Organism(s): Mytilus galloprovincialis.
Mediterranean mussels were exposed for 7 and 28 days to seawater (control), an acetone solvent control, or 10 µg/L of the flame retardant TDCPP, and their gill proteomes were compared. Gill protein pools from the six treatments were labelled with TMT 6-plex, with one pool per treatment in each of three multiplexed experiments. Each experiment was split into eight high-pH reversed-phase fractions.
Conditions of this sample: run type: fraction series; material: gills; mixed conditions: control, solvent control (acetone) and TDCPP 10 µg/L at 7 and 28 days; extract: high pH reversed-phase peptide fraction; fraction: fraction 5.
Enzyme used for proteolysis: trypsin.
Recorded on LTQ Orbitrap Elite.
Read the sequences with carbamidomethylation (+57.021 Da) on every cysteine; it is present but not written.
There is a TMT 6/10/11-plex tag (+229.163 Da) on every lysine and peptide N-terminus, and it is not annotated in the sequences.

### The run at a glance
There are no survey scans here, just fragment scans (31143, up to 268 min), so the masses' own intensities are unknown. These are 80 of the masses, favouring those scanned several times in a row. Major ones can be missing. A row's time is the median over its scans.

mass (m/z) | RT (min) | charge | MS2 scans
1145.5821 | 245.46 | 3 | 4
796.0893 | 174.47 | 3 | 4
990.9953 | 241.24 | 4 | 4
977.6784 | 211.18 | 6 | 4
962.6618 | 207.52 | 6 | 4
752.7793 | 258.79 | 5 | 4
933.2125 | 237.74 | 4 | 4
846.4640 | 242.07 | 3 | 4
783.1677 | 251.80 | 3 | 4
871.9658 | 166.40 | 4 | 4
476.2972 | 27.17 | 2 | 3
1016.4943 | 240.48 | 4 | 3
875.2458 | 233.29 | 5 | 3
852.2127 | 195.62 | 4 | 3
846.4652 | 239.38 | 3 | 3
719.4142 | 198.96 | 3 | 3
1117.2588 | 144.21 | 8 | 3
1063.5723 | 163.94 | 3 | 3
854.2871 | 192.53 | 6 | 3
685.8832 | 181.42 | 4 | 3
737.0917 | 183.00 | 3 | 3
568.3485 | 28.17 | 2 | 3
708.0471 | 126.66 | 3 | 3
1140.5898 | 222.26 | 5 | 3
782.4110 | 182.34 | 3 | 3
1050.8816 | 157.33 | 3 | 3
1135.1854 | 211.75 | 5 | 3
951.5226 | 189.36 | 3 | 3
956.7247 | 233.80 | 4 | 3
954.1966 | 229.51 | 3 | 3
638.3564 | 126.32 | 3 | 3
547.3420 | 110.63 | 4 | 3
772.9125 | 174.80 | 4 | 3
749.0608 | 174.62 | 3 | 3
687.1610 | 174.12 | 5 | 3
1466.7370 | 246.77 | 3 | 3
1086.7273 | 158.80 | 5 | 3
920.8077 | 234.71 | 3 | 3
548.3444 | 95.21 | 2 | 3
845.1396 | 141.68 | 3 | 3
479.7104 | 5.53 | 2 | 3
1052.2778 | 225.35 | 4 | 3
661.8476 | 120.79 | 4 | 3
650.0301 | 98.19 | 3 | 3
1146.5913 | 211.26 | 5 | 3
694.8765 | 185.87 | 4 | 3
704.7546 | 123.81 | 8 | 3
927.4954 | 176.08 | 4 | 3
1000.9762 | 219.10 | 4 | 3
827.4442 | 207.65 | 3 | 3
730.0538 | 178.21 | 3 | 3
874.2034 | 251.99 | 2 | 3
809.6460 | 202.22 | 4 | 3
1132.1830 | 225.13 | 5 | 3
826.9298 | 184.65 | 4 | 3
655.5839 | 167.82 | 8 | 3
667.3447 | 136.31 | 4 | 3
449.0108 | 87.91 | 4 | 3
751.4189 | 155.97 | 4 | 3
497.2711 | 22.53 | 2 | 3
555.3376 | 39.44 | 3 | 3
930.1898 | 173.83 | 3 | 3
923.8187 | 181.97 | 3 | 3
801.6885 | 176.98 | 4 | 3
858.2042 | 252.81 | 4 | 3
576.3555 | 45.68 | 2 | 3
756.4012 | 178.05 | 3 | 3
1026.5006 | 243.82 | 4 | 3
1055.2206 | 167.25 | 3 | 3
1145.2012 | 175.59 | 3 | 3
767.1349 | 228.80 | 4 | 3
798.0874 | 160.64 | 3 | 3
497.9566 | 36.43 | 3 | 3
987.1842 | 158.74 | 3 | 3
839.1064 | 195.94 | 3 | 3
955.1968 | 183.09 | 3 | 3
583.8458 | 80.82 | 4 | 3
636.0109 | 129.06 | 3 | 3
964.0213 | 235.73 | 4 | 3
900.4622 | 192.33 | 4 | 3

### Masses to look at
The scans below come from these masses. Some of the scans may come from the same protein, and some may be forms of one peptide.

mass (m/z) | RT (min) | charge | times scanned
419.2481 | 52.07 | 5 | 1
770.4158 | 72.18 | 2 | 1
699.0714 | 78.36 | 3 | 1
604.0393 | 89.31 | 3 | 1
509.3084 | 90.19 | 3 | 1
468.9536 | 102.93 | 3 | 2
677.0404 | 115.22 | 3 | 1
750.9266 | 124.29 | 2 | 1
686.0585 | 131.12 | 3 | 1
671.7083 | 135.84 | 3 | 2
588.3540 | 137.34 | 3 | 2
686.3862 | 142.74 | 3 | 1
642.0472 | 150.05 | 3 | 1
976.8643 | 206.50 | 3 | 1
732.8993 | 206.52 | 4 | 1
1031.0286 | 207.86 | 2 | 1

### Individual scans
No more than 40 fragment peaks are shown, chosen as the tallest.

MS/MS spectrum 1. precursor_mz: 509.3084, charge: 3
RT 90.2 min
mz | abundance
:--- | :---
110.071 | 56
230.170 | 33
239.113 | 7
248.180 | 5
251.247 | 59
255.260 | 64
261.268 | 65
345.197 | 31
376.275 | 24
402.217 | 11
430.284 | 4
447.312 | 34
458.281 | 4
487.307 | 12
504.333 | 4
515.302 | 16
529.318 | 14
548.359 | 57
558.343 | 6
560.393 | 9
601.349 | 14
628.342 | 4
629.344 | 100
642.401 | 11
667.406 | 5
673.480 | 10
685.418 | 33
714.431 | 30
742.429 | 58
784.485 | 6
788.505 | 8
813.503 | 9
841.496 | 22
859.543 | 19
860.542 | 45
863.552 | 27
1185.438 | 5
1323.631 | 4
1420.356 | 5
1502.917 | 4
Proposed sequence: N[Deamidated]GINLVHTAK
Match confidence: firm, 99%
From: DnaJ homolog subfamily B member 13 (MGAL_10B056970, A0A8B6DBX9)
Peak identities: y1 (376.275); y2 (447.312); y3 (548.359); y4 (685.418); y5 (784.485); b1 (345.197); b2 (402.217); b3 (515.302); b4 (629.344); b5 (742.429); b6 (841.496); y2-NH3 (430.284); y4-H2O (667.406); a3 (487.307); a4 (601.349); a5 (714.431); a6 (813.503); int. HT (239.113); immonium H (110.071); intact tag (230.170)

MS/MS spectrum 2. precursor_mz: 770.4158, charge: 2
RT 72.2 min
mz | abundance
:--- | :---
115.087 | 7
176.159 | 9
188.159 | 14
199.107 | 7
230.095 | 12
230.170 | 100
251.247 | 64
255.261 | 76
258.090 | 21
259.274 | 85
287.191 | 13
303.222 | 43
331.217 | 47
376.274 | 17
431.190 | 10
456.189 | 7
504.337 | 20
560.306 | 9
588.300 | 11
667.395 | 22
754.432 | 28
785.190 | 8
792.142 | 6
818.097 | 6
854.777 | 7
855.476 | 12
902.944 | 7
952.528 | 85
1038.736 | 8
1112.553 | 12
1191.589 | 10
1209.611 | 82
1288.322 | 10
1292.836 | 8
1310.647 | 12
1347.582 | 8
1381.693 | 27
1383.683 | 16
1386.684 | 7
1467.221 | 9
Proposed sequence: TPCPTSYQK
Match confidence: firm, 99%
From: Protein pitchfork (MGAL_10B003005, A0A8B6C3X9)
Peak identities: y1 (376.274); y2 (504.337); y3 (667.395); y4 (754.432); y5 (855.476); y6 (952.528); y7 (1112.553); y8 (1209.611); b1 (331.217); b3 (588.300); a1 (303.222); a3 (560.306); int. PT (199.107); int. PC-CO (230.095); int. PC (258.090); int. PCPT (456.189); intact tag (230.170)

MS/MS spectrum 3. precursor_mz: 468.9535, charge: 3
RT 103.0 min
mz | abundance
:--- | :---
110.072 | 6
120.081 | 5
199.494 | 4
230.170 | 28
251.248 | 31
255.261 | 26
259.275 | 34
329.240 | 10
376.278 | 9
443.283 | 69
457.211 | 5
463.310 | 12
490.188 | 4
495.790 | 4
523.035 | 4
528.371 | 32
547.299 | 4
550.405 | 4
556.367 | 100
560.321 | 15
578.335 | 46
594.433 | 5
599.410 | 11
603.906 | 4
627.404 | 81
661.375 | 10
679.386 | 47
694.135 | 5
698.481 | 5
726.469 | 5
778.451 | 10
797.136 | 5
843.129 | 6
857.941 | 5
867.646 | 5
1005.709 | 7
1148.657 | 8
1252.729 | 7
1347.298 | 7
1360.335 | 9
Proposed sequence: VNLAVTDSK
Match confidence: firm, 99%
From: p24 family protein delta-1 (MGAL_10B083704, A0A8B6EG22)
Peak identities: y1 (376.278); y2 (463.310); y3 (578.335); y4 (679.386); y5 (778.451); b1 (329.240); b2 (443.283); b3 (556.367); b4 (627.404); b5 (726.469); y3-H2O (560.321); y4-H2O (661.375); a3 (528.371); a4 (599.410); a5 (698.481); intact tag (230.170)

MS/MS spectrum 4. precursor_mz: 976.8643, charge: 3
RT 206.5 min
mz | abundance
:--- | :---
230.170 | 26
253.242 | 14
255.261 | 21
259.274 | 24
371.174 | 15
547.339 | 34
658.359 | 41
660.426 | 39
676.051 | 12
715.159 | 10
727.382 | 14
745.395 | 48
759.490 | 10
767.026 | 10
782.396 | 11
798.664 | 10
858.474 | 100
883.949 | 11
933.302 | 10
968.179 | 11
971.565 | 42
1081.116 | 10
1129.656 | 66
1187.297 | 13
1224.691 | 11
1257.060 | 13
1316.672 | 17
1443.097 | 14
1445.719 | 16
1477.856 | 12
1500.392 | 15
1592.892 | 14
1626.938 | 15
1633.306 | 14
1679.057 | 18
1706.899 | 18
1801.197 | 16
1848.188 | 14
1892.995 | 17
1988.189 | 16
Proposed sequence: AELDSLLTDEQVANAPCLVLGNK
Match confidence: good, 90%
From: small monomeric GTPase (MGAL_10B067211, A0A8B6CI86)
Peak identities: y3 (547.339); y4 (660.426); y5 (759.490); y8 (1129.656); b4 (658.359); b5 (745.395); b6 (858.474); b7 (971.565); b10 (1316.672); b5-H2O (727.382); int. PCL (371.174); intact tag (230.170)

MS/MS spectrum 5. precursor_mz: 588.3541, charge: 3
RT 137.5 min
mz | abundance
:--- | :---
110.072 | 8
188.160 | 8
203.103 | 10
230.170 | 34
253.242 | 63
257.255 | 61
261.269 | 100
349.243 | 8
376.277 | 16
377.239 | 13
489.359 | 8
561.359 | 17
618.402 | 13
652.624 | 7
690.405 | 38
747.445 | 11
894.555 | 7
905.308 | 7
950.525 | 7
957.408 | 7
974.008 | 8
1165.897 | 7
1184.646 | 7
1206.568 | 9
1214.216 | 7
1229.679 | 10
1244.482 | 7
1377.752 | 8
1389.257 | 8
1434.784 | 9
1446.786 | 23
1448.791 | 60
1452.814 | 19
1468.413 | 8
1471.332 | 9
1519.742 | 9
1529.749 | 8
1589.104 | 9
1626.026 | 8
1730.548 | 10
Proposed sequence: FLAELGREEIK
Match confidence: firm, 99%
From: Double-stranded RNA-binding protein Staufen (MGAL_10B023572, A0A8B6F9X6)
Peak identities: y1 (376.277); y2 (489.359); y3 (618.402); y4 (747.445); b1 (377.239); b3 (561.359); b4 (690.405); a1 (349.243); intact tag (230.170)

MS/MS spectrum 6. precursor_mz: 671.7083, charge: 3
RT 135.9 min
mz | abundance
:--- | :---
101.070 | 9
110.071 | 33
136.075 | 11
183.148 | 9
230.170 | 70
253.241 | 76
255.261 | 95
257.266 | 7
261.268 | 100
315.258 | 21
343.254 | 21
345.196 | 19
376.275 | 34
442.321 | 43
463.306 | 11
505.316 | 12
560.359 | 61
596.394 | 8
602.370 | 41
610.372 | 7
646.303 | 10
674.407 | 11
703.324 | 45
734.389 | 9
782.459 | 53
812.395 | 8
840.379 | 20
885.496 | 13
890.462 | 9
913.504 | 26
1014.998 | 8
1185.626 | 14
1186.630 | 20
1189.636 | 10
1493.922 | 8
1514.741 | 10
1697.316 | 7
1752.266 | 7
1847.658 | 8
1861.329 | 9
Proposed sequence: IVPGEGMPLSQDPSK
Match confidence: firm, 99%
From: DnaJ homolog subfamily B member 13 (MGAL_10B056970, A0A8B6DBX9)
Peak identities: y1 (376.275); y2 (463.306); y3 (560.359); b1 (343.254); b2 (442.321); b4 (596.394); b6 (782.459); b7 (913.504); a1 (315.258); immonium Q (101.070); intact tag (230.170)

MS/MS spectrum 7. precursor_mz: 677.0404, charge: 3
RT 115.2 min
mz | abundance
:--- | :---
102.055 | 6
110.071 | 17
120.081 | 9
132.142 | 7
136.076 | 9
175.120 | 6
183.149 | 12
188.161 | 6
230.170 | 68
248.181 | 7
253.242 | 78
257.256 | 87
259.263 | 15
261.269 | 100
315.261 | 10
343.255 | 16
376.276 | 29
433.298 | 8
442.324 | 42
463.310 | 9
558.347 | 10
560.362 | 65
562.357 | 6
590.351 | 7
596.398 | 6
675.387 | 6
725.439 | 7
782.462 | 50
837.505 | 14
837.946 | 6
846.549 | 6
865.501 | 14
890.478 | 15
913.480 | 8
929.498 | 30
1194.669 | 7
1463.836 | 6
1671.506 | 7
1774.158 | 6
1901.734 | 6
Compared with scan 6, the neutral mass is about 16.00 Da heavier. Shared peaks include scan 6's b1, b2, b4, b6, y1, y2 and y3. Moved by the same mass: scan 6's b7 to 929.498.
Proposed sequence: IVPGEGM[Oxidation]PLSQDPSK
Match confidence: firm, 99%
From: DnaJ homolog subfamily B member 13 (MGAL_10B056970, A0A8B6DBX9)
Peak identities: y1 (376.276); y2 (463.310); y3 (560.362); y4 (675.387); y6 (890.478); b1 (343.255); b2 (442.324); b4 (596.398); b5 (725.439); b6 (782.462); b7 (929.498); b7-CH4SO (865.501); a1 (315.261); immonium E (102.055); intact tag (230.170)

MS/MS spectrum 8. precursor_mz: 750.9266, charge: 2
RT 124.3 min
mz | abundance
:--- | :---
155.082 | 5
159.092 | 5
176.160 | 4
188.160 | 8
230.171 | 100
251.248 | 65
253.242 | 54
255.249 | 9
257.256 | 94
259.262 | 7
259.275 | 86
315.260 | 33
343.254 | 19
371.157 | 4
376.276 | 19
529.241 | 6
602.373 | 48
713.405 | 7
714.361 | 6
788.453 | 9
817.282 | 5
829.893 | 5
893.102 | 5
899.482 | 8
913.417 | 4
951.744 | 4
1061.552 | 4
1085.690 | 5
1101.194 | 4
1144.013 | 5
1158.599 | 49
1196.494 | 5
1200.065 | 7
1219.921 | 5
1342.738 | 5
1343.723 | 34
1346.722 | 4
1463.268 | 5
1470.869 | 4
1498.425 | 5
Proposed sequence: IPGSEWPEK
Match confidence: firm, 98%
From: Prostaglandin-H2 D-isomerase / glutathione transferase (MGAL_10B019345, A0A8B6GEG5)
Peak identities: y1 (376.276); y3 (602.373); y4 (788.453); y7 (1061.552); y8 (1158.599); b1 (343.254); b5 (713.405); b6 (899.482); a1 (315.260); int. PGSE (371.157); immonium W (159.092); intact tag (230.171)

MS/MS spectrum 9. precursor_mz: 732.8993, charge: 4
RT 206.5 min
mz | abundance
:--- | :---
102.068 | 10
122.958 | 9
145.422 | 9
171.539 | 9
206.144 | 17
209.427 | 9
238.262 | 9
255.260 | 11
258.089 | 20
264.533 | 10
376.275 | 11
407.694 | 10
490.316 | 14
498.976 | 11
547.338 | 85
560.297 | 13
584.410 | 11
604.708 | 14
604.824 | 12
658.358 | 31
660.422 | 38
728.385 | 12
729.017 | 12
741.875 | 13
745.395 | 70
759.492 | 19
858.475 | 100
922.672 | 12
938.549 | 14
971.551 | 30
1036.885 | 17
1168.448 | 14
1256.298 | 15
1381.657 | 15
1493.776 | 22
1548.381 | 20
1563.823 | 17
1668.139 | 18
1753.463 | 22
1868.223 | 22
Same neutral mass as scan 4, in a different charge state and at about the same time. Shared peaks include that scan's b4, b5, b6, b7, y3, y4 and y5.
Proposed sequence: AELDSLLTDEQVANAPCLVLGNK
Match confidence: good, 90%
From: small monomeric GTPase (MGAL_10B067211, A0A8B6CI86)
Peak identities: y1 (376.275); y2 (490.316); y3 (547.338); y4 (660.422); y5 (759.492); b4 (658.358); b5 (745.395); b6 (858.475); b7 (971.551); p-H2O 4+ (728.385); int. PC (258.089)

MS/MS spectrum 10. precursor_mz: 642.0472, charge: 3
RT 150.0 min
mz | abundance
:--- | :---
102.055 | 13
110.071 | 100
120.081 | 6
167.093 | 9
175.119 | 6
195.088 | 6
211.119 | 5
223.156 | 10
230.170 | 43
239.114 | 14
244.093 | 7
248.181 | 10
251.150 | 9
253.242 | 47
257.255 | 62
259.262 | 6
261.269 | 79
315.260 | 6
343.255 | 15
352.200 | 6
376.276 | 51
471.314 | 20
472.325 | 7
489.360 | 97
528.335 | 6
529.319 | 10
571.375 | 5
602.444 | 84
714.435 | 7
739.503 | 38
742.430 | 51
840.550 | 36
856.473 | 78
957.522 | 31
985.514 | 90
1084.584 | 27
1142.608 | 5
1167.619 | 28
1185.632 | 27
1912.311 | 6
Proposed sequence: LQGDVNEVTHLLK
Match confidence: firm, 99%
From: V-SNARE coiled-coil homology domain-containing protein (MGAL_10B067723, A0A8B6BUT5)
Peak identities: y1 (376.276); y2 (489.360); y3 (602.444); y4 (739.503); y5 (840.550); b1 (343.255); b2 (471.314); b3 (528.335); b5 (742.430); b6 (856.473); b7 (985.514); b8 (1084.584); b9 (1185.632); b9-H2O (1167.619); a1 (315.260); a5 (714.435); a7 (957.522); int. TH-CO (211.119); int. HL-CO (223.156); int. TH (239.114); int. NE (244.093); int. HL (251.150); int. THL (352.200); immonium E (102.055); immonium H (110.071); intact tag (230.170)

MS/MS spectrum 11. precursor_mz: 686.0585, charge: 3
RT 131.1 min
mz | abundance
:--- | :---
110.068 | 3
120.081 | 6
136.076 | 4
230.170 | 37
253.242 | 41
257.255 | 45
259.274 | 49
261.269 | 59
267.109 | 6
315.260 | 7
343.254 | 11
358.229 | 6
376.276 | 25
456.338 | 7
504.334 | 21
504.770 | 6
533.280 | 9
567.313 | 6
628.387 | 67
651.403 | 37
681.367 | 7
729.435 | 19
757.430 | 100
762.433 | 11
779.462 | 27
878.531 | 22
Proposed sequence: ILGDEHNGLVQFQK
Match confidence: firm, 99%
From: Methyltransferase domain-containing protein (MGAL_10B077778, A0A8B6DHM6)
Peak identities: y1 (376.276); y2 (504.334); y3 (651.403); y4 (779.462); y5 (878.531); b1 (343.254); b2 (456.338); b4 (628.387); b5 (757.430); b7 2+ (504.770); b8 2+ (533.280); y4-NH3 (762.433); a1 (315.260); a5 (729.435); int. EH (267.109); immonium F (120.081); intact tag (230.170)

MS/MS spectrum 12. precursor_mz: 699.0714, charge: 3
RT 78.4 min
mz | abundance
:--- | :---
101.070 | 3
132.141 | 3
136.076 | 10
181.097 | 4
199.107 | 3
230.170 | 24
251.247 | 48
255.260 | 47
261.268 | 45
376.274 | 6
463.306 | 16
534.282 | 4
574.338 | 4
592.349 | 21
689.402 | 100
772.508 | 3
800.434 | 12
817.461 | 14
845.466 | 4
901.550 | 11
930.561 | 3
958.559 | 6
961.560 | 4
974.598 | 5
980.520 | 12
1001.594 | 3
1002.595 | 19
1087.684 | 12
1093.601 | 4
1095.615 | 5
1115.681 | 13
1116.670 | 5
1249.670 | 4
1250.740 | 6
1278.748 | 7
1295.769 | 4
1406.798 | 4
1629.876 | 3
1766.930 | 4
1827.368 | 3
Proposed sequence: AKNETLYQPESK
Match confidence: firm, 99%
From: Uncharacterized protein (MGAL_10B084806, A0A8B6GU24)
Peak identities: y1 (376.274); y2 (463.306); y3 (592.349); y4 (689.402); y5 (817.461); y6 (980.520); y7 (1093.601); b3 (772.508); b4 (901.550); b5 (1002.595); b6 (1115.681); b7 (1278.748); b8 (1406.798); y3-H2O (574.338); y5-NH3 (800.434); a5 (974.598); a6 (1087.684); a7 (1250.740); immonium Q (101.070); immonium Y (136.076); intact tag (230.170)

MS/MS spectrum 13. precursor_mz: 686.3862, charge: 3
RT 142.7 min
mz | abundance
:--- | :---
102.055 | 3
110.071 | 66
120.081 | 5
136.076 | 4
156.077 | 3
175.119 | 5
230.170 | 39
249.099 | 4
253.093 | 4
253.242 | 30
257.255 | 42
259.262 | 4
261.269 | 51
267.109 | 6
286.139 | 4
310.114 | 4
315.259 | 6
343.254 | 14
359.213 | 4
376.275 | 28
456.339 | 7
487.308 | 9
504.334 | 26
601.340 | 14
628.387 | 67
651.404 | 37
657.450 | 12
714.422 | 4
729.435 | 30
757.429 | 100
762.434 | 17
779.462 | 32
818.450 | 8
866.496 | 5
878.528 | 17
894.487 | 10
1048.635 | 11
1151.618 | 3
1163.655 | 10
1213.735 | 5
Relative to scan 11, the neutral mass is about 0.98 Da heavier. Shared peaks include that scan's b2, b4, b5, y1, y2, y3, y4 and y5.
Proposed sequence: ILGDEHN[Deamidated]GLVQFQK
Match confidence: firm, 99%
From: Methyltransferase domain-containing protein (MGAL_10B077778, A0A8B6DHM6)
Peak identities: y1 (376.275); y2 (504.334); y3 (651.404); y4 (779.462); y5 (878.528); y7 (1048.635); y8 (1163.655); b1 (343.254); b2 (456.339); b4 (628.387); b5 (757.429); b6 (894.487); y2-NH3 (487.308); y4-NH3 (762.434); a1 (315.259); a5 (729.435); a6 (866.496); int. EH-H2O (249.099); int. HN[Deamidated] (253.093); int. EH (267.109); int. LGD (286.139); int. HN[Deamidated]G (310.114); immonium E (102.055); immonium H (110.071); immonium F (120.081); intact tag (230.170)

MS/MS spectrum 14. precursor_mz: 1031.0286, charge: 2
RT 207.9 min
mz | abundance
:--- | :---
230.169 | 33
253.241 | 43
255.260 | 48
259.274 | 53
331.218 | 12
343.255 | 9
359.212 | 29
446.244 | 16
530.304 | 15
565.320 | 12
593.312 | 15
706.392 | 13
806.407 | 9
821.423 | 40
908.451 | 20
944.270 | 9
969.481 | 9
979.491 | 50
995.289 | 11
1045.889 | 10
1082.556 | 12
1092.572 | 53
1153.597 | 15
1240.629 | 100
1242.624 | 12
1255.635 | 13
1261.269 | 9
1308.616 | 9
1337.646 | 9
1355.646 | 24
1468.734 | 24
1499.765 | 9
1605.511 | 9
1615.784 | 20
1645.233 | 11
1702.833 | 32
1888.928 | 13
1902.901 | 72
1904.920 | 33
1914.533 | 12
Proposed sequence: ESFLDSALYFEQGLGR
Match confidence: firm, 99%
From: Domain of unknown function with conserved HDNR motif domain-containing protein (MGAL_10B056787, A0A8B6DWI9)
Peak identities: y5 (530.304); y7 (806.407); y8 (969.481); y9 (1082.556); y10 (1153.597); y11 (1240.629); y12 (1355.646); y13 (1468.734); y14 (1615.784); y15 (1702.833); b1 (359.212); b2 (446.244); b3 (593.312); b4 (706.392); b5 (821.423); b6 (908.451); b7 (979.491); b8 (1092.572); b9 (1255.635); y12-H2O (1337.646); a1 (331.218); a3 (565.320); intact tag (230.169)

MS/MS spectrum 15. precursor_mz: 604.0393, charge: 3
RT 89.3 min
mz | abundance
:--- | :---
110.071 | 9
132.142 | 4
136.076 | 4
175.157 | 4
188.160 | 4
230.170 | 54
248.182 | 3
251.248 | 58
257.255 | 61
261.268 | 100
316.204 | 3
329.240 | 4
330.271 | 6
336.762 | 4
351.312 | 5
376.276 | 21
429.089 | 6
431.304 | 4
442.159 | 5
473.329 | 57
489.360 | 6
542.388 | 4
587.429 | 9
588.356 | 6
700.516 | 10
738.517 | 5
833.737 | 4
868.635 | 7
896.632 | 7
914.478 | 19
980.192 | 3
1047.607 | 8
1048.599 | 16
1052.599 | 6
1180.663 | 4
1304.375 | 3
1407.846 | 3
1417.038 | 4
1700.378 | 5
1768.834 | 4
Proposed sequence: KLPVPNDDPK
Match confidence: firm, 99%
From: Double-stranded RNA-binding protein Staufen (MGAL_10B023572, A0A8B6F9X6)
Peak identities: y1 (376.276); y2 (473.329); y3 (588.356); y6 (914.478); b1 (587.429); b2 (700.516); b4 (896.632); a4 (868.635); int. PNDD (442.159); intact tag (230.170)

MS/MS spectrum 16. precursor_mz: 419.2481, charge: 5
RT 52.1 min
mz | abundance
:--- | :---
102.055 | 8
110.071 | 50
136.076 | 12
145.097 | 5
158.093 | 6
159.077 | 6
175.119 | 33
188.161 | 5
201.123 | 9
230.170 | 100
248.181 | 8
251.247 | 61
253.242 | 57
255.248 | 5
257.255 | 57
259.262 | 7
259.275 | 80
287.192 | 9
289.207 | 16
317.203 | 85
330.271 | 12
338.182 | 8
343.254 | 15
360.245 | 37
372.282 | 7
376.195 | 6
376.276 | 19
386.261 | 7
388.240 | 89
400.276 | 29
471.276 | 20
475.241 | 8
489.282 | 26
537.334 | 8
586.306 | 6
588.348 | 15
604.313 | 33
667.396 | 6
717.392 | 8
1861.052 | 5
Proposed sequence: SATDADIKKHYR
Match confidence: firm, 99%
From: DnaJ homolog subfamily B member 13 (MGAL_10B056970, A0A8B6DBX9)
Peak identities: y1 (175.119); y2 (338.182); y3 (475.241); b1 (317.203); b2 (388.240); b3 (489.282); b4 (604.313); y1-NH3 (158.093); b3-H2O (471.276); b4-H2O (586.306); a1 (289.207); a2 (360.245); immonium H (110.071); immonium Y (136.076); intact tag (230.170)

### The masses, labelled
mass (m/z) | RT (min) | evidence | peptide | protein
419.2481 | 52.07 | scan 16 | SATDADIKKHYR | DnaJ homolog subfamily B member 13 (A0A8B6DBX9)
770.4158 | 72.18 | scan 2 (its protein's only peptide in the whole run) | TPCPTSYQK | Protein pitchfork (A0A8B6C3X9) (rests on one peptide)
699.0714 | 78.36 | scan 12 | AKNETLYQPESK | Uncharacterized protein (A0A8B6GU24)
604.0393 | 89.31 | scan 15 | KLPVPNDDPK | Double-stranded RNA-binding protein Staufen (A0A8B6F9X6)
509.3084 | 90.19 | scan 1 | N[Deamidated]GINLVHTAK | DnaJ homolog subfamily B member 13 (A0A8B6DBX9)
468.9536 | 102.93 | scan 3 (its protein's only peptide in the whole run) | VNLAVTDSK | p24 family protein delta-1 (A0A8B6EG22) (rests on one peptide)
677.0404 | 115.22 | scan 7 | IVPGEGM[Oxidation]PLSQDPSK | DnaJ homolog subfamily B member 13 (A0A8B6DBX9)
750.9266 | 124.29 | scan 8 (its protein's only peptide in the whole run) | IPGSEWPEK | Prostaglandin-H2 D-isomerase / glutathione transferase (A0A8B6GEG5) (rests on one peptide)
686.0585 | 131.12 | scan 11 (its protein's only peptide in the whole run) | ILGDEHNGLVQFQK | Methyltransferase domain-containing protein (A0A8B6DHM6) (rests on one peptide)
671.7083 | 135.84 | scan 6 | IVPGEGMPLSQDPSK | DnaJ homolog subfamily B member 13 (A0A8B6DBX9)
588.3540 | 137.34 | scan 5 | FLAELGREEIK | Double-stranded RNA-binding protein Staufen (A0A8B6F9X6)
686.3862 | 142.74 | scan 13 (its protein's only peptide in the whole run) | ILGDEHN[Deamidated]GLVQFQK | Methyltransferase domain-containing protein (A0A8B6DHM6) (rests on one peptide)
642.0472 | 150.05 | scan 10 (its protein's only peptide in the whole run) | LQGDVNEVTHLLK | V-SNARE coiled-coil homology domain-containing protein (A0A8B6BUT5) (rests on one peptide)
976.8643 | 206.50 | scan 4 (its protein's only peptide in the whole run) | AELDSLLTDEQVANAPCLVLGNK | small monomeric GTPase (A0A8B6CI86) (rests on one peptide)
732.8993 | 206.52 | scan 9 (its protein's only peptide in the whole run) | AELDSLLTDEQVANAPCLVLGNK | small monomeric GTPase (A0A8B6CI86) (rests on one peptide)
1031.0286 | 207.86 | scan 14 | ESFLDSALYFEQGLGR | Domain of unknown function with conserved HDNR motif domain-containing protein (A0A8B6DWI9)

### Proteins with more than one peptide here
- Scans 1, 6, 7 and 16: 3 peptides of DnaJ homolog subfamily B member 13 (MGAL_10B056970, A0A8B6DBX9). These scans cover residues 14-25, 227-236 and 273-287 of its 317 residues.
- Scans 5 and 15: 2 peptides of Double-stranded RNA-binding protein Staufen (MGAL_10B023572, A0A8B6F9X6). These scans cover residues 346-355 and 713-723 of its 752 residues.